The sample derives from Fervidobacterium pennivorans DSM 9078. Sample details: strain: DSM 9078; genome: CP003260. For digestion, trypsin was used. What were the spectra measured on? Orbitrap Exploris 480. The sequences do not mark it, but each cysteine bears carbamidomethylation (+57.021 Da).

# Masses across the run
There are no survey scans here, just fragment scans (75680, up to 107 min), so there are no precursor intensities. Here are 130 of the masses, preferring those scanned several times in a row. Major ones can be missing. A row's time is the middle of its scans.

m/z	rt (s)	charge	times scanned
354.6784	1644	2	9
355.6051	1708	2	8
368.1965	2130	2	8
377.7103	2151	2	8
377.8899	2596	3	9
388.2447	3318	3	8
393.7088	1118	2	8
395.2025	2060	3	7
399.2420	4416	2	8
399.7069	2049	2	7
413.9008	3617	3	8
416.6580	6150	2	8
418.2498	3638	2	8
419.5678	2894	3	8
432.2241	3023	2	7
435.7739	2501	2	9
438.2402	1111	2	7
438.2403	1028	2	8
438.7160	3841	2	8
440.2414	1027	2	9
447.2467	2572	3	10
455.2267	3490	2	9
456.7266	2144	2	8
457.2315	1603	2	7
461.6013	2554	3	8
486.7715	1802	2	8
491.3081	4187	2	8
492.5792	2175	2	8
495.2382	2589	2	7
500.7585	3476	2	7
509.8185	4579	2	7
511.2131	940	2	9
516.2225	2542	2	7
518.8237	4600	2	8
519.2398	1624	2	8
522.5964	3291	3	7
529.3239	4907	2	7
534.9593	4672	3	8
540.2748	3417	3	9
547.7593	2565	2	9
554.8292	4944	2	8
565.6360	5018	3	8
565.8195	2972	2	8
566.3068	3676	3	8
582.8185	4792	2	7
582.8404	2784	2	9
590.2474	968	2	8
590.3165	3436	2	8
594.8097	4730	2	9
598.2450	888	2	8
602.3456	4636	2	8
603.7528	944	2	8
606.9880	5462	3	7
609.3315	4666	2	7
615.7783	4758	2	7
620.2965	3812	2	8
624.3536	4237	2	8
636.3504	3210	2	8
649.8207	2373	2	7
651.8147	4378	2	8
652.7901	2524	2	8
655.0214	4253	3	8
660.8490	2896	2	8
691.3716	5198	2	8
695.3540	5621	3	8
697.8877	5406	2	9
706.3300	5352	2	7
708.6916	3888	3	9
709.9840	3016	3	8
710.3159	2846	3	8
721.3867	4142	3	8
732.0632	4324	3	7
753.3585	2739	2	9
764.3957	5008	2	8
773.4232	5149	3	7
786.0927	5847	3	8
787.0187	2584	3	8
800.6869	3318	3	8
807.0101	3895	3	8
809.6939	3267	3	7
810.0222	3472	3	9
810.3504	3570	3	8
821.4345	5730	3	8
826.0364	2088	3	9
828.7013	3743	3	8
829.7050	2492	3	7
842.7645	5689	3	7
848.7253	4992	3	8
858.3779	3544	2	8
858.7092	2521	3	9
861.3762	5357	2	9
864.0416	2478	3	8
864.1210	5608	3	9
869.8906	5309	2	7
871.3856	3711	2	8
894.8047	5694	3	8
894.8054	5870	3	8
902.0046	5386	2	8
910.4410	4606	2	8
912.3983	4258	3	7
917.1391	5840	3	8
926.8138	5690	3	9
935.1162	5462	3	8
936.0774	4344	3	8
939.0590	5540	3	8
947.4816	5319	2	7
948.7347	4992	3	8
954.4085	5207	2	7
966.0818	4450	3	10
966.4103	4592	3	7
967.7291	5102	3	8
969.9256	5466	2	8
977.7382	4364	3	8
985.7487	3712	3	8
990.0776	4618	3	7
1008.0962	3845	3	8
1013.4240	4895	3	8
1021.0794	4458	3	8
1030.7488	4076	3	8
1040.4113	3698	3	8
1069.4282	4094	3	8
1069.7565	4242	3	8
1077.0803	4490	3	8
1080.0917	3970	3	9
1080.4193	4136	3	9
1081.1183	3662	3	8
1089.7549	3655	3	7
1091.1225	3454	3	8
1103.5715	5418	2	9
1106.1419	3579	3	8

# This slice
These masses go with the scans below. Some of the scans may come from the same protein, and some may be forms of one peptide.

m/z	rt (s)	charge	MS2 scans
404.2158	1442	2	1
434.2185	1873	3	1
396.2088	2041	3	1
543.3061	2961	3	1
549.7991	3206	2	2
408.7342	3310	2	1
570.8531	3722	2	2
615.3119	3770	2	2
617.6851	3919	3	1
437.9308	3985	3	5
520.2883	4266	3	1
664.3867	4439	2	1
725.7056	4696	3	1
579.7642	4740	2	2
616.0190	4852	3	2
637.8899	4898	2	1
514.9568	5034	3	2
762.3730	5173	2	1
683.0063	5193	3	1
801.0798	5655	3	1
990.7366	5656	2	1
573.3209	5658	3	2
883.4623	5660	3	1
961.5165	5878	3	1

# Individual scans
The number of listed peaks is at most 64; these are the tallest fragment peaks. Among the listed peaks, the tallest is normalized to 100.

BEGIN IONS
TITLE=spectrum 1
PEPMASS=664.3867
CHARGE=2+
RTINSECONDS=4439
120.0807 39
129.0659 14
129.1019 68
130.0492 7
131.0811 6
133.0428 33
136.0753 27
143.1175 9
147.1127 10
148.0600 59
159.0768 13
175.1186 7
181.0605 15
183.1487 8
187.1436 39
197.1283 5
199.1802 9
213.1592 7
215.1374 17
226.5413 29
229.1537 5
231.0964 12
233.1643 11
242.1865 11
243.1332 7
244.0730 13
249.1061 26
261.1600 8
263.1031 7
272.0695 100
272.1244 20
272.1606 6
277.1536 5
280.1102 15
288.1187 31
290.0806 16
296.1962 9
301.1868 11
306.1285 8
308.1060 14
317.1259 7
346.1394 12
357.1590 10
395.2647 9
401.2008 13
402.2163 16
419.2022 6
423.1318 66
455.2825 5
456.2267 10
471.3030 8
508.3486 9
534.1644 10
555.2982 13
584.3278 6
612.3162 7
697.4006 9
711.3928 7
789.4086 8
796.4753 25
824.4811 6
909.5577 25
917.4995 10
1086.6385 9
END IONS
Peak assignments: 148.0600 = y1+, 249.1061 = y2+, 306.1285 = y3+, 242.1865 = b2+, 402.2163 = b3+, 697.4006 = b6+, 796.4753 = b7+, 909.5577 = b8+, 455.2825 = b8++, 130.0492 = y1-H2O+, 231.0964 = y2-H2O+, 288.1187 = y3-H2O+, 401.2008 = y4-H2O+, 272.1606 = internal-IGT, 296.1962 = internal-PVV, 357.1590 = internal-CPV, 395.2647 = internal-PVVV, 456.2267 = internal-CPVV, 508.3486 = internal-PVVVL, 133.0428 = C(cam) immonium
Sequences that fit:
1) IKCPVVVLIGTE (confidence 0.99)
From: Lysophospholipase (Ferpe_0057, H9U9M6)

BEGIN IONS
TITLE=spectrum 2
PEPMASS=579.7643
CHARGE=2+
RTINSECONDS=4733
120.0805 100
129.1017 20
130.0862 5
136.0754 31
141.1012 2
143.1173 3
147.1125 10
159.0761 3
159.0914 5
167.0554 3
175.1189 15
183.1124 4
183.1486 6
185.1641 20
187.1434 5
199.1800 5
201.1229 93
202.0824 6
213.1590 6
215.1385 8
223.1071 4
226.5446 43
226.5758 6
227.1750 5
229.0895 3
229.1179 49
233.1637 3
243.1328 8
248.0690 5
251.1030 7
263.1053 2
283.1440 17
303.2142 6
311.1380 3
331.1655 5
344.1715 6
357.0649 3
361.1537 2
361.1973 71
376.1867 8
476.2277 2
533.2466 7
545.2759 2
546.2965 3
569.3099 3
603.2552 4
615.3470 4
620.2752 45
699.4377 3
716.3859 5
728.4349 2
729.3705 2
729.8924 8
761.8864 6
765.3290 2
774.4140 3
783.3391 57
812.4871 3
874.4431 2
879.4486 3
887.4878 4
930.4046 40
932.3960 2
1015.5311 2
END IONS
Peak assignments: 175.1189 = y1+, 361.1973 = y2+, 476.2277 = y3+, 533.2466 = y4+, 620.2752 = y5+, 783.3391 = y6+, 930.4046 = y7+, 229.1179 = b2+, 376.1867 = b3+, 344.1715 = y2-NH3+, 603.2552 = y5-NH3+, 765.3290 = y6-H2O+, 201.1229 = a2+, 223.1071 = internal-YS-CO, 251.1030 = internal-YS, 283.1440 = internal-FY-CO, 311.1380 = internal-FY, 120.0805 = F immonium, 136.0754 = Y immonium, 159.0914 = W immonium
Sequences that fit:
1) DLFYSGDWR (confidence 0.99)
From: Tetratricopeptide repeat protein (Ferpe_1288, H9UCX5)

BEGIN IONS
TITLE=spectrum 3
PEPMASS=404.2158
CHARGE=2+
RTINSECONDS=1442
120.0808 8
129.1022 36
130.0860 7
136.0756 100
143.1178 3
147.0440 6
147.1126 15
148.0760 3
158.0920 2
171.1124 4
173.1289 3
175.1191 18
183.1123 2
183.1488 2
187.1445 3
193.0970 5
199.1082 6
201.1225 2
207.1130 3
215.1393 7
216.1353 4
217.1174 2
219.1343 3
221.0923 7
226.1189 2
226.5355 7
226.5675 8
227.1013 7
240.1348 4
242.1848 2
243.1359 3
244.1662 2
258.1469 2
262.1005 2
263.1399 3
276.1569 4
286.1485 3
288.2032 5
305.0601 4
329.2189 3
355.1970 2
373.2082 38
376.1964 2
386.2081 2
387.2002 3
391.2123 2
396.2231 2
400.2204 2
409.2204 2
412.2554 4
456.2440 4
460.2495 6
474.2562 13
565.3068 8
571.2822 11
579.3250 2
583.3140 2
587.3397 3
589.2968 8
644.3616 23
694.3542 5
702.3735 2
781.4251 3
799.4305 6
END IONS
Peak assignments: 147.1126 = y1+, 276.1569 = y2+, 373.2082 = y3+, 474.2562 = y4+, 587.3397 = y5+, 644.3616 = y6+, 221.0923 = b2+, 129.1022 = y1-H2O+, 130.0860 = y1-NH3+, 258.1469 = y2-H2O+, 355.1970 = y3-H2O+, 456.2440 = y4-H2O+, 193.0970 = a2+, 143.1178 = internal-GI-CO, 171.1124 = internal-GI, 187.1445 = internal-IT-CO, 199.1082 = internal-TP, 215.1393 = internal-IT, 227.1013 = internal-PE, 136.0756 = Y immonium
Sequences that fit:
1) YGITPEK (confidence 0.99)
From: Tetratricopeptide repeat protein (Ferpe_1288, H9UCX5)

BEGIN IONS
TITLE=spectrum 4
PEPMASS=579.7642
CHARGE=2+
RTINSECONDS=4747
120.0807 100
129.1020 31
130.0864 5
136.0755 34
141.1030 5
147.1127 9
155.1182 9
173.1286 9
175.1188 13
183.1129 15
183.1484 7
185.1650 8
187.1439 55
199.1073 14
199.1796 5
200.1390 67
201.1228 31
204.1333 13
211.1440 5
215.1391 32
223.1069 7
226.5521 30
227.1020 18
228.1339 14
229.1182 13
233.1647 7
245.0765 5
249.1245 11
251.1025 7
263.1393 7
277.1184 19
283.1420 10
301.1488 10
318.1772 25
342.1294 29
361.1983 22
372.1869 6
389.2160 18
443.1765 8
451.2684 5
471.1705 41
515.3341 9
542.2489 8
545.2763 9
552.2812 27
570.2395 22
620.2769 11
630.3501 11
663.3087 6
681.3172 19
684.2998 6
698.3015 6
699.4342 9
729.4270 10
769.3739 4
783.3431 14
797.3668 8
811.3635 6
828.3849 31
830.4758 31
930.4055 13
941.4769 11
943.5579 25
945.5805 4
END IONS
Same precursor as scan 2 and at about the same time. Shared peaks include that scan's b2+, y1+, y2+, y5+, y6+ and y7+.
Peak assignments: 175.1188 = y1+, 361.1983 = y2+, 620.2769 = y5+, 783.3431 = y6+, 930.4055 = y7+, 229.1182 = b2+, 201.1228 = a2+, 120.0807 = F immonium, 136.0755 = Y immonium
Sequences that fit:
1) DLFYSGDWR (confidence 0.99)
From: Tetratricopeptide repeat protein (Ferpe_1288, H9UCX5)
Probably co-isolated: NLPEDEVIFEYANGK, 3+, precursor 579.95. Ions: 147.1127 = y1+, 204.1333 = y2+, 228.1339 = b2+, 318.1772 = y3+, 389.2160 = y4+, 552.2812 = y5+, 681.3172 = y6+, 698.3015 = b6+, 797.3668 = b7+, 828.3849 = y7+, 941.4769 = y8+

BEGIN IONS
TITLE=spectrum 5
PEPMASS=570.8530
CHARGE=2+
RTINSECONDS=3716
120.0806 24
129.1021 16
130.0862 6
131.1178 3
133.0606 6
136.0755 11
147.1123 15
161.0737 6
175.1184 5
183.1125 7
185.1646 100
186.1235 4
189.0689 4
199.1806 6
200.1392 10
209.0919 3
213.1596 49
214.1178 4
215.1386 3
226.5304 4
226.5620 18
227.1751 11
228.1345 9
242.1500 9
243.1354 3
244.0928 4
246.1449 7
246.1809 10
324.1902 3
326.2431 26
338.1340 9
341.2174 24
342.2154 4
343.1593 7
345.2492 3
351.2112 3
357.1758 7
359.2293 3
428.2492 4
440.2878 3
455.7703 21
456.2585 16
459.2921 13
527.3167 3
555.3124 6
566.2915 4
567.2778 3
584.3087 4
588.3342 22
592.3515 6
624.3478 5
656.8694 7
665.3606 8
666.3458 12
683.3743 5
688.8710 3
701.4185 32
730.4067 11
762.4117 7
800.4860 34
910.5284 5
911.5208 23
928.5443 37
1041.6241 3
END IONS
Peak assignments: 147.1123 = y1+, 246.1809 = y2+, 345.2492 = y3+, 459.2921 = y4+, 588.3342 = y5+, 701.4185 = y6+, 351.2112 = y6++, 800.4860 = y7+, 928.5443 = y8+, 1041.6241 = y9+, 213.1596 = b2+, 341.2174 = b3+, 440.2878 = b4+, 129.1021 = y1-H2O+, 130.0862 = y1-NH3+, 910.5284 = y8-H2O+, 911.5208 = y8-NH3+, 455.7703 = y8-H2O++, 456.2585 = y8-NH3++, 324.1902 = b3-NH3+, 185.1646 = a2+, 186.1235 = internal-NV-CO, 200.1392 = internal-QV-CO, 214.1178 = internal-NV, 215.1386 = internal-IE-CO, 228.1345 = internal-QV, 242.1500 = internal-IQ, 243.1354 = internal-IE, 244.0928 = internal-EN, 343.1593 = internal-ENV, 357.1758 = internal-IEN
Sequences that fit:
1) VIQVIENVVK (confidence 0.99)
From: Tetratricopeptide repeat protein (Ferpe_1288, H9UCX5)

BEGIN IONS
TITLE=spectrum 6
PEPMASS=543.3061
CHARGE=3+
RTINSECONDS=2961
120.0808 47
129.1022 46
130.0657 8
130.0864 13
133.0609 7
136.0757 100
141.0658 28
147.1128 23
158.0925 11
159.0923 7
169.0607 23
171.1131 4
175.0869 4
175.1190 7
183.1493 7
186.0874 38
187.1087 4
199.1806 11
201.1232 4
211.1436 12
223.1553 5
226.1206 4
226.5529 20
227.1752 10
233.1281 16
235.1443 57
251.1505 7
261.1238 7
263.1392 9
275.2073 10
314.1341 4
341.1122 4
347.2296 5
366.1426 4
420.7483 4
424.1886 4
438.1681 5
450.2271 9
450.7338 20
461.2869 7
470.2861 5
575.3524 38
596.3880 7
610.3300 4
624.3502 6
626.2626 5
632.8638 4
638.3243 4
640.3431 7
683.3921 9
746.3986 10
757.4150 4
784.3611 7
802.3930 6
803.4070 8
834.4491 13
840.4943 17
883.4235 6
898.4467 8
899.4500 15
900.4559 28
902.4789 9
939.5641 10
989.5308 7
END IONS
Peak assignments: 147.1128 = y1+, 347.2296 = y3+, 840.4943 = y7+, 420.7483 = y7++, 939.5641 = y8+, 470.2861 = y8++, 575.3524 = y10++, 632.8638 = y11++, 683.3921 = y12++, 263.1392 = b2+, 129.1022 = y1-H2O+, 130.0864 = y1-NH3+, 624.3502 = y11-NH3++, 235.1443 = a2+, 314.1341 = internal-TDP, 136.0757 = Y immonium
Sequences that fit:
1) YVTDPLVHDKISIK (confidence 0.99)
From: Lysophospholipase (Ferpe_0057, H9U9M6)

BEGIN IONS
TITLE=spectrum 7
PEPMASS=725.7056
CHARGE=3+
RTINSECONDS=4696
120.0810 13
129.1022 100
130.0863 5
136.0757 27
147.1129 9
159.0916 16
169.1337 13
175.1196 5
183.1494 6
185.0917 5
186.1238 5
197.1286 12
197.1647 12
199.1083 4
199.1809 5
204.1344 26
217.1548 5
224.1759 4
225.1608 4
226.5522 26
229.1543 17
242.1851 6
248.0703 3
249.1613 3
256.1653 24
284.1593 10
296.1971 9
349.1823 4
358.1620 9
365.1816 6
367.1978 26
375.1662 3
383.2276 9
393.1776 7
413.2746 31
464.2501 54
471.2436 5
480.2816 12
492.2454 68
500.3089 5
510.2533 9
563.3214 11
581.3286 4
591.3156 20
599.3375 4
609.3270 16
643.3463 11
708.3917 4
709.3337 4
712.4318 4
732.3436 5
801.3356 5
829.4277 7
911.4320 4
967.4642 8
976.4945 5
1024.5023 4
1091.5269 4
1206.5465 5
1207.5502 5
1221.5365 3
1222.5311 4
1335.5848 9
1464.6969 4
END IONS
Peak assignments: 147.1129 = y1+, 204.1344 = y2+, 367.1978 = y3+, 480.2816 = y4+, 643.3463 = y5+, 829.4277 = y6+, 976.4945 = y7+, 1091.5269 = y8+, 1206.5465 = y9+, 1335.5848 = y10+, 732.3436 = y11++, 967.4642 = y15++, 242.1851 = b2+, 599.3375 = b5+, 712.4318 = b6+, 129.1022 = y1-H2O+, 130.0863 = y1-NH3+, 186.1238 = y2-H2O+, 224.1759 = b2-H2O+, 225.1608 = b2-NH3+, 169.1337 = b3-H2O++, 581.3286 = b5-H2O+, 358.1620 = internal-IED, 471.2436 = internal-IIED, 120.0810 = F immonium, 136.0757 = Y immonium, 159.0916 = W immonium, 1207.5502 = y9+ 13C
Sequences that fit:
1) KIIEDLKEDDFWYLYGK (confidence 0.99)
From: Tetratricopeptide repeat protein (Ferpe_1288, H9UCX5)

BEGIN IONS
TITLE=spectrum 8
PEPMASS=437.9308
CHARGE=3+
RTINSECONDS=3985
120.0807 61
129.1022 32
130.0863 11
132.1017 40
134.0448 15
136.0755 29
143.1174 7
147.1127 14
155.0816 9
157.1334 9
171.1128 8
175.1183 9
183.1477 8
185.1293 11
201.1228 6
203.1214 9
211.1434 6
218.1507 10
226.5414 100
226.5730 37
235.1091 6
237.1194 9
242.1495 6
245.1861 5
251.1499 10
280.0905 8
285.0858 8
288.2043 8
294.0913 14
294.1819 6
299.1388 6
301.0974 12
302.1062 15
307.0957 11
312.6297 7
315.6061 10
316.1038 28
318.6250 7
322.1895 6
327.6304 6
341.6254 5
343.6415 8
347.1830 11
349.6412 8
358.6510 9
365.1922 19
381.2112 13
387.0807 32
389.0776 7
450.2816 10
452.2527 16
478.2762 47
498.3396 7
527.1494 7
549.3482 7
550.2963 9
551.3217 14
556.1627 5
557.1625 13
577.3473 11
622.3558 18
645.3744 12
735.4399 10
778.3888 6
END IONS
Peak assignments: 147.1127 = y1+, 218.1507 = y2+, 381.2112 = y3+, 452.2527 = y4+, 551.3217 = y5+, 622.3558 = y6+, 735.4399 = y7+, 251.1499 = b2+, 365.1922 = b3+, 478.2762 = b4+, 577.3473 = b5+, 129.1022 = y1-H2O+, 130.0863 = y1-NH3+, 201.1228 = y2-NH3+, 347.1830 = b3-H2O+, 450.2816 = a4+, 549.3482 = a5+, 242.1495 = internal-AVA, 136.0755 = Y immonium
Sequences that fit:
1) HLNLVLAVAYAK (confidence 0.99)
From: Tetratricopeptide repeat protein (Ferpe_1288, H9UCX5)

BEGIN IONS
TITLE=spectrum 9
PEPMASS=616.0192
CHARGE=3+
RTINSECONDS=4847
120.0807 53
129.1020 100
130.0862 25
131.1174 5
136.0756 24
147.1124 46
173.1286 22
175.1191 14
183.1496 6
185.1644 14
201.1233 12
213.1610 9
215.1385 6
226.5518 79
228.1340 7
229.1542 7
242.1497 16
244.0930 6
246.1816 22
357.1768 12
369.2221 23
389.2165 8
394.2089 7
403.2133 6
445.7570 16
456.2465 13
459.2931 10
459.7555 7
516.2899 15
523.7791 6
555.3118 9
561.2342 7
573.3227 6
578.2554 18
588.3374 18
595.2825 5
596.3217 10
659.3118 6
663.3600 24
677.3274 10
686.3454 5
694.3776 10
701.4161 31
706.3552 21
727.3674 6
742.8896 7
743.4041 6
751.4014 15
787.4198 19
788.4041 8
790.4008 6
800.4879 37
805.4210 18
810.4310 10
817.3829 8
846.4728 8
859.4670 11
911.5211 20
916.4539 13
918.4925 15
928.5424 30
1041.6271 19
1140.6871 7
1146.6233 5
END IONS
Against scan 5, this peptide measures about 705.34 Da heavier. The peaks in common include that scan's y1+, y2+, y4+, y5+, y6+, y7+, y8+ and y9+. Shifted by that mass: that scan's b2+ to 918.4925 (b8+ here).
Peak assignments: 147.1124 = y1+, 246.1816 = y2+, 173.1286 = y3++, 459.2931 = y4+, 588.3374 = y5+, 701.4161 = y6+, 800.4879 = y7+, 928.5424 = y8+, 1041.6271 = y9+, 1140.6871 = y10+, 859.4670 = y15++, 578.2554 = b5+, 706.3552 = b6+, 805.4210 = b7+, 403.2133 = b7++, 918.4925 = b8+, 459.7555 = b8++, 523.7791 = b9++, 573.3227 = b10++, 694.3776 = b12++, 751.4014 = b13++, 129.1020 = y1-H2O+, 130.0862 = y1-NH3+, 229.1542 = y2-NH3+, 911.5211 = y8-NH3+, 561.2342 = b5-NH3+, 787.4198 = b7-H2O+, 788.4041 = b7-NH3+, 394.2089 = b7-H2O++, 742.8896 = b13-NH3++, 185.1644 = internal-VI-CO, 213.1610 = internal-VI, 228.1340 = internal-QV, 242.1497 = internal-IQ, 244.0930 = internal-EN, 357.1768 = internal-IEN, 456.2465 = internal-VIEN, 136.0756 = Y immonium
Sequences that fit:
1) KGNYDKVIQVIENVVK (confidence 0.99)
From: Tetratricopeptide repeat protein (Ferpe_1288, H9UCX5)
Probably co-isolated: SLKFPM[+15.9949]TNTFFFPPR, 3+, precursor 615.98. Ions: 175.1191 = y1+, 201.1233 = b2+, 369.2221 = y3+, 516.2899 = y4+, 663.3600 = y5+, 810.4310 = y6+

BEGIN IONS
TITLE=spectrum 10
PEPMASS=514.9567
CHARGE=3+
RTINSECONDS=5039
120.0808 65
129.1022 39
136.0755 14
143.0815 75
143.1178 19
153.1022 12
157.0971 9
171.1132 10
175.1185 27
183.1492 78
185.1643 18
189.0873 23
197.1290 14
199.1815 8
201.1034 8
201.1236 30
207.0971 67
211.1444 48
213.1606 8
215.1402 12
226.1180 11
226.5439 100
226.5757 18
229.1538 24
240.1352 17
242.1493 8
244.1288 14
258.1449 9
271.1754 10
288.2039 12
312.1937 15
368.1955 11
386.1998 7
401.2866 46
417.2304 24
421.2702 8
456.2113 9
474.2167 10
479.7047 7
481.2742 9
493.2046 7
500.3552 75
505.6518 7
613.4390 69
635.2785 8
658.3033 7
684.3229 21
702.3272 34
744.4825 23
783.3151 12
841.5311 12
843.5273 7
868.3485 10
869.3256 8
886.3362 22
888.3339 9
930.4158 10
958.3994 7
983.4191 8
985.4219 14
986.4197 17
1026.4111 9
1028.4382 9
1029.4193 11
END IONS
Peak assignments: 175.1185 = y1+, 288.2039 = y2+, 401.2866 = y3+, 500.3552 = y4+, 613.4390 = y5+, 744.4825 = y6+, 841.5311 = y7+, 421.2702 = y7++, 702.3272 = b6+, 930.4158 = b8+, 271.1754 = y2-NH3+, 684.3229 = b6-H2O+, 201.1236 = a2+, 474.2167 = internal-KDET
Sequences that fit:
1) DIKDETPMLVILR (confidence 0.98)
From: Tetratricopeptide repeat protein (Ferpe_1288, H9UCX5)

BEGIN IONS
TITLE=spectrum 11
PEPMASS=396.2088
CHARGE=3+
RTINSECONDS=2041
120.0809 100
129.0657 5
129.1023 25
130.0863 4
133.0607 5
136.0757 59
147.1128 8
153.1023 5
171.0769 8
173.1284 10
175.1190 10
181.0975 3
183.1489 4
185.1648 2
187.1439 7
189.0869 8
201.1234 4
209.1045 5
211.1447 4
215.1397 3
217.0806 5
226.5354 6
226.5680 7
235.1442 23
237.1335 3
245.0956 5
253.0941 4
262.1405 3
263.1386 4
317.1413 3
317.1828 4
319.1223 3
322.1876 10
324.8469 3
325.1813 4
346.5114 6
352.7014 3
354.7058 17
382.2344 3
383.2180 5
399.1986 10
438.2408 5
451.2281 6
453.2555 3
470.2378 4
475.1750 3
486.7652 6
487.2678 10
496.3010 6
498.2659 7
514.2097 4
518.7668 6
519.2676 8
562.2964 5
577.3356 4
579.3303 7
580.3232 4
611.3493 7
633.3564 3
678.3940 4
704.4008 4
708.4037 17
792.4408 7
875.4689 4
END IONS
Against scan 6, the neutral mass is about 441.29 Da lighter. Shared peaks include scan 6's b2+ and y1+. Shifted by that mass, divided by the ion's charge: that scan's y7+ to 399.1986 (y3+ here), y8+ to 498.2659 (y4+ here), y10++ to 354.7058 (y6++ here).
Peak assignments: 147.1128 = y1+, 262.1405 = y2+, 399.1986 = y3+, 498.2659 = y4+, 611.3493 = y5+, 708.4037 = y6+, 354.7058 = y6++, 263.1386 = b2+, 129.1023 = y1-H2O+, 130.0863 = y1-NH3+, 235.1442 = a2+, 562.2964 = internal-PLVHD, 136.0757 = Y immonium
Sequences that fit:
1) YVTDPLVHDK (confidence 0.99)
From: Lysophospholipase (Ferpe_0057, H9U9M6)

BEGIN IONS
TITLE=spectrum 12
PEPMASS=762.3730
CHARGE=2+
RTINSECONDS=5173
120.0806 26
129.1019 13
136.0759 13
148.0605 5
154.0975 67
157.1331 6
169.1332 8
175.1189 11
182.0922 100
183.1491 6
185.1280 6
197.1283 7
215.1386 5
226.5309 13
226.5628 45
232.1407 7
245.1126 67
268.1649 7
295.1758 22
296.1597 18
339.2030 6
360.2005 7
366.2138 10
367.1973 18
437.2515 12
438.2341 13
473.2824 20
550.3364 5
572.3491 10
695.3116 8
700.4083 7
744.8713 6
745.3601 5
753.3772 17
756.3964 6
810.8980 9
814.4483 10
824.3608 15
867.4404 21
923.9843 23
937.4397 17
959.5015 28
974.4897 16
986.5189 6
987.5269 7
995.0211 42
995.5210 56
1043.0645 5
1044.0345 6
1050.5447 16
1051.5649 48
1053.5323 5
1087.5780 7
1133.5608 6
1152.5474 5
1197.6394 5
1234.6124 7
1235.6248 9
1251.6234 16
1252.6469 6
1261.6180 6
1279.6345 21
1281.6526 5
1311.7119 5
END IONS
Peak assignments: 148.0605 = y1+, 245.1126 = y2+, 695.3116 = b5+, 824.3608 = b6+, 937.4397 = b7+, 1050.5447 = b8+, 1279.6345 = b10+, 1133.5608 = b9-H2O+, 1261.6180 = b10-H2O+, 753.3772 = prec-H2O++, 120.0806 = F immonium
Sequences that fit:
1) REFFDELLTQPE (confidence 0.99)
From: Tetratricopeptide repeat protein (Ferpe_1288, H9UCX5)

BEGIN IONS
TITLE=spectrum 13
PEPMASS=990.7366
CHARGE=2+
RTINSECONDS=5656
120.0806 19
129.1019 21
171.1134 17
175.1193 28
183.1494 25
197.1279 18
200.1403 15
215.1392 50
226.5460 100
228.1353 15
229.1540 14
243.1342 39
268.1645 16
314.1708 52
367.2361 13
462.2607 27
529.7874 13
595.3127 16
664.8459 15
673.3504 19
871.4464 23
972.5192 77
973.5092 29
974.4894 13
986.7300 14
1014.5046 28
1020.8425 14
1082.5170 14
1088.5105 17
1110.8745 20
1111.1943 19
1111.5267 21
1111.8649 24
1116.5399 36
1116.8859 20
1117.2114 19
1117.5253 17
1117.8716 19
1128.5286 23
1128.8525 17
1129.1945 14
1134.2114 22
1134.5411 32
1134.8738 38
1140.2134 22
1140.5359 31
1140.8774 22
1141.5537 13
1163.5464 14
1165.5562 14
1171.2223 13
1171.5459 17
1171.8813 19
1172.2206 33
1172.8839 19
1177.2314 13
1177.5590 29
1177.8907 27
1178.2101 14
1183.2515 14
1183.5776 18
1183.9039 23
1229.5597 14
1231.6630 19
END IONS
Peak assignments: no ion series assigned
Sequences that fit: unknown

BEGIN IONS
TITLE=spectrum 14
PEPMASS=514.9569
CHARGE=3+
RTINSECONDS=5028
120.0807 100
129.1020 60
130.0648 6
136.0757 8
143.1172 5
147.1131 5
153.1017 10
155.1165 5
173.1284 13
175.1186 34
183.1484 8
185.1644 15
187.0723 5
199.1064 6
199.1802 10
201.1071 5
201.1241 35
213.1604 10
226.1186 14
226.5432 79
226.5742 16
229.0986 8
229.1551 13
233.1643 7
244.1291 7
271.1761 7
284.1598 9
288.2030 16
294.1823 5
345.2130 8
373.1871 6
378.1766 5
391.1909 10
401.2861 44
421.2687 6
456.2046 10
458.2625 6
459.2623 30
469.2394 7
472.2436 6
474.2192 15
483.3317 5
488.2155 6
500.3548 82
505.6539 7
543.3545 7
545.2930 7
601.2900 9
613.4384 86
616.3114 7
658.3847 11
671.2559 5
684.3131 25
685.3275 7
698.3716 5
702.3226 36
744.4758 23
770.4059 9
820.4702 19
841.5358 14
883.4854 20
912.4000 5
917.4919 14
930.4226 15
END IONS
The same precursor as scan 10 and at about the same time. Recurring here: scan 10's y1+, y2+, y3+, y4+, y5+, y6+, y7+ and y7++.
Peak assignments: 175.1186 = y1+, 288.2030 = y2+, 401.2861 = y3+, 500.3548 = y4+, 613.4384 = y5+, 744.4758 = y6+, 841.5358 = y7+, 421.2687 = y7++, 472.2436 = b4+, 702.3226 = b6+, 930.4226 = b8+, 271.1761 = y2-NH3+, 483.3317 = y4-NH3+, 684.3131 = b6-H2O+, 391.1909 = b7-H2O++, 201.1241 = a2+, 185.1644 = internal-LV-CO, 199.1064 = internal-TP, 201.1071 = internal-PM-CO, 213.1604 = internal-LV, 229.0986 = internal-PM, 244.1291 = internal-KD, 474.2192 = internal-KDET
Sequences that fit:
1) DIKDETPMLVILR (confidence 0.99)
From: Tetratricopeptide repeat protein (Ferpe_1288, H9UCX5)

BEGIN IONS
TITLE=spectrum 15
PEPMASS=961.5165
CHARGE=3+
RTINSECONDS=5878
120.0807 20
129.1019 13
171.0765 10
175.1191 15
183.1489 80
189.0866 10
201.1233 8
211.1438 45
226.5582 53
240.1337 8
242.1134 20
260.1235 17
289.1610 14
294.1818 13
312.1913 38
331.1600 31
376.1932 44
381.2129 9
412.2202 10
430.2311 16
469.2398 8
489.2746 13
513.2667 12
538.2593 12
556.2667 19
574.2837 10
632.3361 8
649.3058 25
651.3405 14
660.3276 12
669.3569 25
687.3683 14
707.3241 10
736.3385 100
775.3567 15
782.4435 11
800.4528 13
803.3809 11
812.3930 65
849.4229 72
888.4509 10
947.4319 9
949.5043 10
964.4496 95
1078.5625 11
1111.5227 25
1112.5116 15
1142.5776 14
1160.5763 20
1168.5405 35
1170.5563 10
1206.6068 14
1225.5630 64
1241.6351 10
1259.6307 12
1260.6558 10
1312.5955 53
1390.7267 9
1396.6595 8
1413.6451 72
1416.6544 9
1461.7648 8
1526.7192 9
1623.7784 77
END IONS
Peak assignments: no ion series assigned
Sequences that fit: no confident match

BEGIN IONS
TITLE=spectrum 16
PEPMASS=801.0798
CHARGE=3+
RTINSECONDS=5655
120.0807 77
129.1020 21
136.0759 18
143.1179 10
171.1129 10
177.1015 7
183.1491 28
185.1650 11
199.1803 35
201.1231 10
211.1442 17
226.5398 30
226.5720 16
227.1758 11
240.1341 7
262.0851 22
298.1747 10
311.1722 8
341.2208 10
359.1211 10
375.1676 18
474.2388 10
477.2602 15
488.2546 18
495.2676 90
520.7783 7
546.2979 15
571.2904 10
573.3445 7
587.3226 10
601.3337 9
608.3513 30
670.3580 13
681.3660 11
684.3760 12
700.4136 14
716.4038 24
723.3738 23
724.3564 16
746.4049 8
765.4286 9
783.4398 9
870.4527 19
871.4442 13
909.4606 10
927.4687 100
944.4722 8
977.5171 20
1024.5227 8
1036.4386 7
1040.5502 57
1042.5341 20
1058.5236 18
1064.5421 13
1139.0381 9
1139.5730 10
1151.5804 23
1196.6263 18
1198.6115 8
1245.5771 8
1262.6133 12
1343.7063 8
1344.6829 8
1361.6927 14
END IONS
Peak assignments: 495.2676 = y5+, 608.3513 = y6+, 723.3738 = y7+, 870.4527 = y8+, 927.4687 = y9+, 1040.5502 = y10+, 520.7783 = y10++, 1196.6263 = y12+, 1343.7063 = y13+, 227.1758 = b2+, 341.2208 = b3+, 488.2546 = b4+, 601.3337 = b5+, 700.4136 = b6+, 1058.5236 = b9+, 1262.6133 = b11+, 1361.6927 = b12+, 129.1020 = y1-H2O+, 909.4606 = y9-H2O+, 1198.6115 = b11-CH4SO+, 1245.5771 = b11-NH3+, 199.1803 = a2+, 573.3445 = a5+, 143.1179 = internal-IG-CO, 171.1129 = internal-IG, 183.1491 = internal-LP-CO, 211.1442 = internal-LP, 262.0851 = internal-NM[+15.9949], 359.1211 = internal-END, 375.1676 = internal-INM[+15.9949], 474.2388 = internal-NM[+15.9949]LV, 120.0807 = F immonium
Sequences that fit:
1) LINM[+15.9949]LVENDFGVIGFDLPGHGK (confidence 0.99)
From: Lysophospholipase (Ferpe_0057, H9U9M6)

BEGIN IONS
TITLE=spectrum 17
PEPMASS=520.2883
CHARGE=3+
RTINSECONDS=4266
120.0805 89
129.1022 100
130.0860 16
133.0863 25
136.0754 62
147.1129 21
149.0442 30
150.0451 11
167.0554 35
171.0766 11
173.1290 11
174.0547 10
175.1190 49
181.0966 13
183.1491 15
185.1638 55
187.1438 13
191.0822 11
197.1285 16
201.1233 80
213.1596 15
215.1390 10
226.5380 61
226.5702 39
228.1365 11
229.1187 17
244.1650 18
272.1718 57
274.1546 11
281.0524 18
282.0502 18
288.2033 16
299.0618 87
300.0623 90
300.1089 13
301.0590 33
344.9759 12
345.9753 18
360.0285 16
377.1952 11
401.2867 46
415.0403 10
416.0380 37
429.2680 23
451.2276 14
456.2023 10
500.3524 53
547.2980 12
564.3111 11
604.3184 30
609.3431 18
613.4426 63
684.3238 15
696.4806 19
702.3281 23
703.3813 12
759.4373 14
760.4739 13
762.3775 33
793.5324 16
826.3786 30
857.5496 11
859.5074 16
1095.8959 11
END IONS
Compared with scan 14, the neutral mass is about 15.99 Da heavier. Shared peaks include that scan's b6+, y1+, y2+, y3+, y4+ and y5+. Shifted by that mass, divided by the ion's charge: scan 14's y6+ to 760.4739, y7++ to 429.2680.
Peak assignments: 175.1190 = y1+, 288.2033 = y2+, 401.2867 = y3+, 500.3524 = y4+, 613.4426 = y5+, 760.4739 = y6+, 429.2680 = y7++, 229.1187 = b2+, 702.3281 = b6+, 696.4806 = y6-CH4SO+, 793.5324 = y7-CH4SO+, 684.3238 = b6-H2O+, 201.1233 = a2+
Sequences that fit:
1) DIKDETPM[+15.9949]LVILR (confidence 0.99)
From: Tetratricopeptide repeat protein (Ferpe_1288, H9UCX5)

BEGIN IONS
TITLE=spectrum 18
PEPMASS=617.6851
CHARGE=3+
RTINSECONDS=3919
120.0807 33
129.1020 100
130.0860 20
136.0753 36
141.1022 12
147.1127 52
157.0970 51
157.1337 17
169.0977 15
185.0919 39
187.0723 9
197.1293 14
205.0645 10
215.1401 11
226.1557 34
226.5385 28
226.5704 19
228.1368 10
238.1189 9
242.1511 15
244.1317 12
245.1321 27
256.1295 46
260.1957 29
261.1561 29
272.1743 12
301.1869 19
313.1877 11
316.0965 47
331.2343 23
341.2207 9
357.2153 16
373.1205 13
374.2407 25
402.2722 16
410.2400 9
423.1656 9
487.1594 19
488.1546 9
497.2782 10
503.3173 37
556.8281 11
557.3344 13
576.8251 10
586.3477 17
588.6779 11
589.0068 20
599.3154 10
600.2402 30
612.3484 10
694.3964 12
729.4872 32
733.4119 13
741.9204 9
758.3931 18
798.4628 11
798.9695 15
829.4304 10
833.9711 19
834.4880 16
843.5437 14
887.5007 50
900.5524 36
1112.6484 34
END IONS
Peak assignments: 147.1127 = y1+, 260.1957 = y2+, 887.5007 = y8+, 1112.6484 = y10+, 556.8281 = y10++, 741.9204 = y13++, 798.4628 = y14++, 588.6779 = y16+++, 185.0919 = b2+, 256.1295 = b3+, 129.1020 = y1-H2O+, 130.0860 = y1-NH3+, 612.3484 = y11-H2O++, 733.4119 = y13-NH3++, 238.1189 = b3-H2O+, 157.0970 = a2+, 228.1368 = a3+, 313.1877 = internal-ALQ, 410.2400 = internal-PALQ, 557.3344 = y10++ 13C, 589.0068 = y16+++ 13C, 798.9695 = y14++ 13C
Sequences that fit:
1) SPALQLEPKPSQIAMLK (confidence 0.98)
From: Lysophospholipase (Ferpe_0057, H9U9M6)

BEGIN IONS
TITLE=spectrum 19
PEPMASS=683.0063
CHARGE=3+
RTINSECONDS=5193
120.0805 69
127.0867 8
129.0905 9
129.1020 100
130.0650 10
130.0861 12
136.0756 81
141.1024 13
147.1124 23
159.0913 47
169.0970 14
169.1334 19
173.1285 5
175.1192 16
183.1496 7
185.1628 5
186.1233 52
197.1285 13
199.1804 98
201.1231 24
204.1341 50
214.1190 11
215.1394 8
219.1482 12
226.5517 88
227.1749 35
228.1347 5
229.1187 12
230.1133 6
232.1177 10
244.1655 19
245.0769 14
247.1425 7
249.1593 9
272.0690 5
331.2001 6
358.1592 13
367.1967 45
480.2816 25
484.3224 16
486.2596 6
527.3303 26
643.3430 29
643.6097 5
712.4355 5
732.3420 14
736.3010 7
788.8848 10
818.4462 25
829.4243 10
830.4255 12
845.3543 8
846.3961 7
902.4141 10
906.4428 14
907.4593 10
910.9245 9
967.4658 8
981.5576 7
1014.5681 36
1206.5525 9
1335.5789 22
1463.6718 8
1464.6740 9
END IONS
Against scan 7, the neutral mass is about 128.10 Da lighter. Recurring here: scan 7's y3+, y4+, y5+, y6+, y9+, y10+, y11++ and y15++.
Peak assignments: 147.1124 = y1+, 204.1341 = y2+, 367.1967 = y3+, 480.2816 = y4+, 643.3430 = y5+, 829.4243 = y6+, 1206.5525 = y9+, 1335.5789 = y10+, 1463.6718 = y11+, 732.3420 = y11++, 788.8848 = y12++, 846.3961 = y13++, 910.9245 = y14++, 967.4658 = y15++, 227.1749 = b2+, 129.1020 = y1-H2O+, 130.0861 = y1-NH3+, 186.1233 = y2-H2O+, 902.4141 = y14-NH3++, 199.1804 = a2+, 201.1231 = internal-DL-CO, 229.1187 = internal-DL, 245.0769 = internal-ED, 358.1592 = internal-IED, 120.0805 = F immonium, 136.0756 = Y immonium, 159.0913 = W immonium, 1464.6740 = y11+ 13C
Sequences that fit:
1) IIEDLKEDDFWYLYGK (confidence 0.99)
From: Tetratricopeptide repeat protein (Ferpe_1288, H9UCX5)

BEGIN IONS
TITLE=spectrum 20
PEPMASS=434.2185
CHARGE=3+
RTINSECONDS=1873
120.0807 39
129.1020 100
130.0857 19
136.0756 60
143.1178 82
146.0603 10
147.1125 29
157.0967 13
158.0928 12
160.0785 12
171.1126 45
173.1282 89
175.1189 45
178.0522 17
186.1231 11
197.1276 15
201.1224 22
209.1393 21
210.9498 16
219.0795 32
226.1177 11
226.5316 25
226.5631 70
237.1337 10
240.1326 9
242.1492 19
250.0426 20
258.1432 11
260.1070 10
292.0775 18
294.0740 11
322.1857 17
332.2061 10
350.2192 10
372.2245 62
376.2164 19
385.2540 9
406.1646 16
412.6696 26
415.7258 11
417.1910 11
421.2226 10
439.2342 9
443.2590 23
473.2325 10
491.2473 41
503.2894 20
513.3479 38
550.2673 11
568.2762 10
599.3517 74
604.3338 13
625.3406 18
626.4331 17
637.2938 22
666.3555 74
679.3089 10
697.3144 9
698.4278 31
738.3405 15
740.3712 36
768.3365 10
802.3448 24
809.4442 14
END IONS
Peak assignments: 147.1125 = y1+, 376.2164 = y3+, 491.2473 = y4+, 604.3338 = y5+, 439.2342 = b3+, 568.2762 = b4+, 697.3144 = b5+, 129.1020 = y1-H2O+, 130.0857 = y1-NH3+, 258.1432 = y2-NH3+, 473.2325 = y4-H2O+, 421.2226 = b3-H2O+, 550.2673 = b4-H2O+, 679.3089 = b5-H2O+, 120.0807 = F immonium, 136.0756 = Y immonium
Sequences that fit:
1) KFYEELDTQK (confidence 0.99)
From: Lysophospholipase (Ferpe_0057, H9U9M6)

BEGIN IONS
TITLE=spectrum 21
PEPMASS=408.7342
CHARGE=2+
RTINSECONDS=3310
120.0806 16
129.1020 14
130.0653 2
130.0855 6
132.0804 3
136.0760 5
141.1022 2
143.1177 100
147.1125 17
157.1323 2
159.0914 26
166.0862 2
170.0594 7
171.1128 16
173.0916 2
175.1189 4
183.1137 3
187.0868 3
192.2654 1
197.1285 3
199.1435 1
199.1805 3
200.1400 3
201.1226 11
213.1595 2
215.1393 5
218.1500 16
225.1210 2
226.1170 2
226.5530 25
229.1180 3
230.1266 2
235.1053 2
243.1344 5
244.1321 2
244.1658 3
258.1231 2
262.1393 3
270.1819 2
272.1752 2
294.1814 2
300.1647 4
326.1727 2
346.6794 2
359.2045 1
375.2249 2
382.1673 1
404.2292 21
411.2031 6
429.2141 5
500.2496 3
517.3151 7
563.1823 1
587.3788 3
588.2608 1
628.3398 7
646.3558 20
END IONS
Peak assignments: 147.1125 = y1+, 218.1500 = y2+, 404.2292 = y3+, 517.3151 = y4+, 646.3558 = y5+, 171.1128 = b2+, 129.1020 = y1-H2O+, 130.0855 = y1-NH3+, 200.1400 = y2-H2O+, 201.1226 = y2-NH3+, 628.3398 = y5-H2O+, 143.1177 = a2+, 215.1393 = internal-IE-CO, 225.1210 = internal-IE-H2O, 230.1266 = internal-WA-CO, 243.1344 = internal-IE, 258.1231 = internal-WA, 411.2031 = internal-EIW-H2O, 429.2141 = internal-EIW, 500.2496 = internal-EIWA, 159.0914 = W immonium
Sequences that fit:
1) GIEIWAK (confidence 0.99)
From: Tetratricopeptide repeat protein (Ferpe_1288, H9UCX5)

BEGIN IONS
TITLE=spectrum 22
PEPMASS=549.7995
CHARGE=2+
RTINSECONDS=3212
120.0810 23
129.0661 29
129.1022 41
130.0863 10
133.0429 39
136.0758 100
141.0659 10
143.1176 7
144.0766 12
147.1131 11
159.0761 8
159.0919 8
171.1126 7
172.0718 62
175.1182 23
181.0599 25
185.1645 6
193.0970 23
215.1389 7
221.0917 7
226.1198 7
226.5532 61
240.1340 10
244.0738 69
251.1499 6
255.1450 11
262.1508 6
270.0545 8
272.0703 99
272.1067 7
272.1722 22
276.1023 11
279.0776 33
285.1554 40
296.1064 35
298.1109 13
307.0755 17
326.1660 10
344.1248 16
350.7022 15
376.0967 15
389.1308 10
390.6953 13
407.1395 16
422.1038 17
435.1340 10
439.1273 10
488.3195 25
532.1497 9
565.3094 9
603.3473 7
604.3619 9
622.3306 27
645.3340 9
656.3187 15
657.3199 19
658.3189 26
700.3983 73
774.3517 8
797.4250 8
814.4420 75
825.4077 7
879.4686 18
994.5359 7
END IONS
Peak assignments: 175.1182 = y1+, 262.1508 = y2+, 488.3195 = y4+, 603.3473 = y5+, 700.3983 = y6+, 350.7022 = y6++, 814.4420 = y7+, 172.0718 = b2+, 285.1554 = b3+, 144.0766 = a2+
Sequences that fit:
1) NGINPDLLSR (confidence 0.99)
From: Lysophospholipase (Ferpe_0057, H9U9M6)

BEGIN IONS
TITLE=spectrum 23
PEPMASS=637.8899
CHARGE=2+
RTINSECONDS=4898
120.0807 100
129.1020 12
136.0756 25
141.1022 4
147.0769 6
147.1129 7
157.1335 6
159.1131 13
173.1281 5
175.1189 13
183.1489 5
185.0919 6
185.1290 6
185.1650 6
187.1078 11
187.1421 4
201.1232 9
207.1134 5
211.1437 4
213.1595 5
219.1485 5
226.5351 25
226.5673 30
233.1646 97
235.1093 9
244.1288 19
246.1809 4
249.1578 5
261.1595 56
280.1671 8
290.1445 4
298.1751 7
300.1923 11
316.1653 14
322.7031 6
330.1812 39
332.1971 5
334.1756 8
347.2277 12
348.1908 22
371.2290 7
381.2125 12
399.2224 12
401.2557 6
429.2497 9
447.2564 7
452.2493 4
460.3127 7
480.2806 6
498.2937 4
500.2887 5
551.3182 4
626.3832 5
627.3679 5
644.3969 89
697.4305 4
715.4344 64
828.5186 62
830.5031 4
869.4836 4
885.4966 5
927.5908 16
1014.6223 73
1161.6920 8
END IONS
Peak assignments: 147.1129 = y1+, 246.1809 = y2+, 347.2277 = y3+, 460.3127 = y4+, 644.3969 = y6+, 322.7031 = y6++, 715.4344 = y7+, 828.5186 = y8+, 927.5908 = y9+, 1014.6223 = y10+, 1161.6920 = y11+, 261.1595 = b2+, 348.1908 = b3+, 447.2564 = b4+, 129.1020 = y1-H2O+, 626.3832 = y6-H2O+, 627.3679 = y6-NH3+, 697.4305 = y7-H2O+, 330.1812 = b3-H2O+, 429.2497 = b4-H2O+, 233.1646 = a2+, 157.1335 = internal-LA-CO, 159.1131 = internal-SV-CO, 173.1281 = internal-SL-CO, 185.0919 = internal-PS, 185.1290 = internal-LA, 185.1650 = internal-VL-CO, 187.1078 = internal-SV, 201.1232 = internal-SL, 207.1134 = internal-FS-CO, 213.1595 = internal-VL, 235.1093 = internal-FS, 280.1671 = internal-PSL-H2O, 298.1751 = internal-PSL, 300.1923 = internal-SVL, 316.1653 = internal-FSV-H2O, 334.1756 = internal-FSV, 371.2290 = internal-SVLA, 399.2224 = internal-PSLT, 498.2937 = internal-PSLTV, 120.0807 = F immonium
Sequences that fit:
1) IFSVLAPSLTVK (confidence 0.99)
From: Lysophospholipase (Ferpe_0057, H9U9M6)

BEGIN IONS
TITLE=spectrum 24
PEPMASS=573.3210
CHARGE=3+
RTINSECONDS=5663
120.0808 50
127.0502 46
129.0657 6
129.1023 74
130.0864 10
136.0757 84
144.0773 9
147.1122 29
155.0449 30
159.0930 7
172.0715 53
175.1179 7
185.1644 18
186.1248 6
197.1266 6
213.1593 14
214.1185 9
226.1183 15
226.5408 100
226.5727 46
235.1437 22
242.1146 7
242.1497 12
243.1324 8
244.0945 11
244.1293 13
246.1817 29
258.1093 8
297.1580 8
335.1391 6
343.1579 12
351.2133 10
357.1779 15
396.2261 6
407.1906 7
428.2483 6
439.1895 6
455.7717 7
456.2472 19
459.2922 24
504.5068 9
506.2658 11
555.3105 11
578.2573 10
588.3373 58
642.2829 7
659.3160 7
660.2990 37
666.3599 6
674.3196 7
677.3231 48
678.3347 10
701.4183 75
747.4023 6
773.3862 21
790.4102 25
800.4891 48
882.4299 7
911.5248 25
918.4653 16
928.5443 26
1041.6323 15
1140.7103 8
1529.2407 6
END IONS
Compared with scan 9, the neutral mass is about 128.09 Da lighter. Recurring here: that scan's y2+, y4+, y5+, y6+, y7+, y8+, y9+ and y10+. Moved by the same mass: scan 9's b6+ to 578.2573 (b5+ here), b7+ to 677.3231 (b6+ here), b8+ to 790.4102 (b7+ here).
Peak assignments: 147.1122 = y1+, 246.1817 = y2+, 459.2922 = y4+, 588.3373 = y5+, 701.4183 = y6+, 351.2133 = y6++, 800.4891 = y7+, 928.5443 = y8+, 1041.6323 = y9+, 1140.7103 = y10+, 172.0715 = b2+, 335.1391 = b3+, 578.2573 = b5+, 677.3231 = b6+, 790.4102 = b7+, 918.4653 = b8+, 129.1023 = y1-H2O+, 130.0864 = y1-NH3+, 911.5248 = y8-NH3+, 455.7717 = y8-H2O++, 155.0449 = b2-NH3+, 659.3160 = b6-H2O+, 660.2990 = b6-NH3+, 773.3862 = b7-NH3+, 144.0773 = a2+, 185.1644 = internal-VI-CO, 186.1248 = internal-NV-CO, 213.1593 = internal-VI, 214.1185 = internal-NV, 242.1497 = internal-IQ, 243.1324 = internal-IE, 244.0945 = internal-EN, 244.1293 = internal-DK, 357.1779 = internal-IEN, 407.1906 = internal-YDK, 456.2472 = internal-VIEN, 136.0757 = Y immonium
Sequences that fit:
1) GNYDKVIQVIENVVK (confidence 0.99)
From: Tetratricopeptide repeat protein (Ferpe_1288, H9UCX5)

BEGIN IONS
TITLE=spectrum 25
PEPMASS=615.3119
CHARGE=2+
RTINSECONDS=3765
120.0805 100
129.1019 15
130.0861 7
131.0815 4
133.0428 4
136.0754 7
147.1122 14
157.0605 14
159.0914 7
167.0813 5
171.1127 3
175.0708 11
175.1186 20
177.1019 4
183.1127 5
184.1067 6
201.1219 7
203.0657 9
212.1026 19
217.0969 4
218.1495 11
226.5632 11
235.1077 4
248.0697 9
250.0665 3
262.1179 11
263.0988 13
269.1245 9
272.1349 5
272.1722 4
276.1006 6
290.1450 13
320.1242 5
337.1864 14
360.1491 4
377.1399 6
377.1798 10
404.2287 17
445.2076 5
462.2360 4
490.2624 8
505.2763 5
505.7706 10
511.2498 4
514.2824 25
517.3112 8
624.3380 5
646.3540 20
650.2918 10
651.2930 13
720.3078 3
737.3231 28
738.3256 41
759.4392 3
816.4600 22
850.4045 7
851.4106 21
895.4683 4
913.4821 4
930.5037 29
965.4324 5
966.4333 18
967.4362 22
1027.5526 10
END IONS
Relative to scan 21, the neutral mass is about 413.16 Da heavier. Shared peaks include that scan's y1+, y2+, y3+, y4+ and y5+.
Peak assignments: 147.1122 = y1+, 218.1495 = y2+, 404.2287 = y3+, 517.3112 = y4+, 646.3540 = y5+, 759.4392 = y6+, 816.4600 = y7+, 930.5037 = y8+, 1027.5526 = y9+, 514.2824 = y9++, 203.0657 = b2+, 129.1019 = y1-H2O+, 130.0861 = y1-NH3+, 201.1219 = y2-NH3+, 913.4821 = y8-NH3+, 505.2763 = y9-H2O++, 505.7706 = y9-NH3++, 175.0708 = a2+, 269.1245 = internal-PNG, 511.2498 = internal-PNGIE, 624.3380 = internal-PNGIEI, 159.0914 = W immonium
Sequences that fit:
1) SDPNGIEIWAK (confidence 0.99)
From: Tetratricopeptide repeat protein (Ferpe_1288, H9UCX5)

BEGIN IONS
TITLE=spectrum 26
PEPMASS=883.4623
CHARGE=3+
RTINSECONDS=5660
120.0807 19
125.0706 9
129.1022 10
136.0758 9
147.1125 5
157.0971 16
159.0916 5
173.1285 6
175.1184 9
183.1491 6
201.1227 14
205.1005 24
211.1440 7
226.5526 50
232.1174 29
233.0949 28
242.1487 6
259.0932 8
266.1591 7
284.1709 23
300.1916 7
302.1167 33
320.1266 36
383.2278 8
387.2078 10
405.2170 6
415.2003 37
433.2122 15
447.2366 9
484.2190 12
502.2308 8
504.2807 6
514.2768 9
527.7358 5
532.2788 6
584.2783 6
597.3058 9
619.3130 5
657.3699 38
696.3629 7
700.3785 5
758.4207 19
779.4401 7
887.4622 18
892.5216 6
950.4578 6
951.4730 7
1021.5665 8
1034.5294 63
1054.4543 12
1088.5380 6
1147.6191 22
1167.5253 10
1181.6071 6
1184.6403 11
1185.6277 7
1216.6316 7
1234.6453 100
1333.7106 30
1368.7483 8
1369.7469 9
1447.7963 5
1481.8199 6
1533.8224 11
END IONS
Peak assignments: 175.1184 = y1+, 779.4401 = y6+, 892.5216 = y7+, 1021.5665 = y8+, 1184.6403 = y9+, 1368.7483 = y11+, 1481.8199 = y12+, 433.2122 = b3+, 1054.4543 = b8+, 527.7358 = b8++, 1167.5253 = b9+, 584.2783 = b9++, 405.2170 = a3+, 120.0807 = F immonium, 136.0758 = Y immonium, 1369.7469 = y11+ 13C
Sequences that fit:
1) FRETYENNIIALYELAELYKR (confidence 0.90)
From: Tetratricopeptide repeat protein (Ferpe_1288, H9UCX5)

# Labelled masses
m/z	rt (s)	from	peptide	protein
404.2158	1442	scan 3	YGITPEK	Tetratricopeptide repeat protein (H9UCX5)
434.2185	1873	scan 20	KFYEELDTQK	Lysophospholipase (H9U9M6)
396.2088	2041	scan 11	YVTDPLVHDK	Lysophospholipase (H9U9M6)
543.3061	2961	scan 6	YVTDPLVHDKISIK	Lysophospholipase (H9U9M6)
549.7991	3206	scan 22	NGINPDLLSR	Lysophospholipase (H9U9M6)
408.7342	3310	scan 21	GIEIWAK	Tetratricopeptide repeat protein (H9UCX5)
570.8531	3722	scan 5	VIQVIENVVK	Tetratricopeptide repeat protein (H9UCX5)
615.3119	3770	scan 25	SDPNGIEIWAK	Tetratricopeptide repeat protein (H9UCX5)
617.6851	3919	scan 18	SPALQLEPKPSQIAMLK	Lysophospholipase (H9U9M6)
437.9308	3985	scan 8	HLNLVLAVAYAK	Tetratricopeptide repeat protein (H9UCX5)
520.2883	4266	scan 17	DIKDETPM[+15.9949]LVILR	Tetratricopeptide repeat protein (H9UCX5)
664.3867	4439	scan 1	IKCPVVVLIGTE	Lysophospholipase (H9U9M6)
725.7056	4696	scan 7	KIIEDLKEDDFWYLYGK	Tetratricopeptide repeat protein (H9UCX5)
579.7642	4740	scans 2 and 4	DLFYSGDWR	Tetratricopeptide repeat protein (H9UCX5)
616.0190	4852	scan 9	KGNYDKVIQVIENVVK	Tetratricopeptide repeat protein (H9UCX5)
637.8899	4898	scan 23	IFSVLAPSLTVK	Lysophospholipase (H9U9M6)
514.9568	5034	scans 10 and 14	DIKDETPMLVILR	Tetratricopeptide repeat protein (H9UCX5)
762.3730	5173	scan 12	REFFDELLTQPE	Tetratricopeptide repeat protein (H9UCX5)
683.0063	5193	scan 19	IIEDLKEDDFWYLYGK	Tetratricopeptide repeat protein (H9UCX5)
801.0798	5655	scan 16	LINM[+15.9949]LVENDFGVIGFDLPGHGK	Lysophospholipase (H9U9M6)
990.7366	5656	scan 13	unassigned	-
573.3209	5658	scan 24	GNYDKVIQVIENVVK	Tetratricopeptide repeat protein (H9UCX5)
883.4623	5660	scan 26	FRETYENNIIALYELAELYKR	Tetratricopeptide repeat protein (H9UCX5)
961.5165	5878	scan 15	unassigned	-

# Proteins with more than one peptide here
- Scans 1, 6, 11, 16, 18, 20, 22 and 23: 8 peptides of Lysophospholipase (Ferpe_0057, H9U9M6). These scans cover residues 31-52, 109-147, 155-168, 187-198 and 209-218 of its 260 residues.
- Scans 2, 3, 4, 5, 7, 8, 9, 10, 12, 14, 17, 19, 21, 24, 25 and 26: 13 peptides of Tetratricopeptide repeat protein (Ferpe_1288, H9UCX5). These scans cover residues 16-37, 86-92, 226-246, 267-277, 282-297, 304-315 and 324-352 of its 359 residues.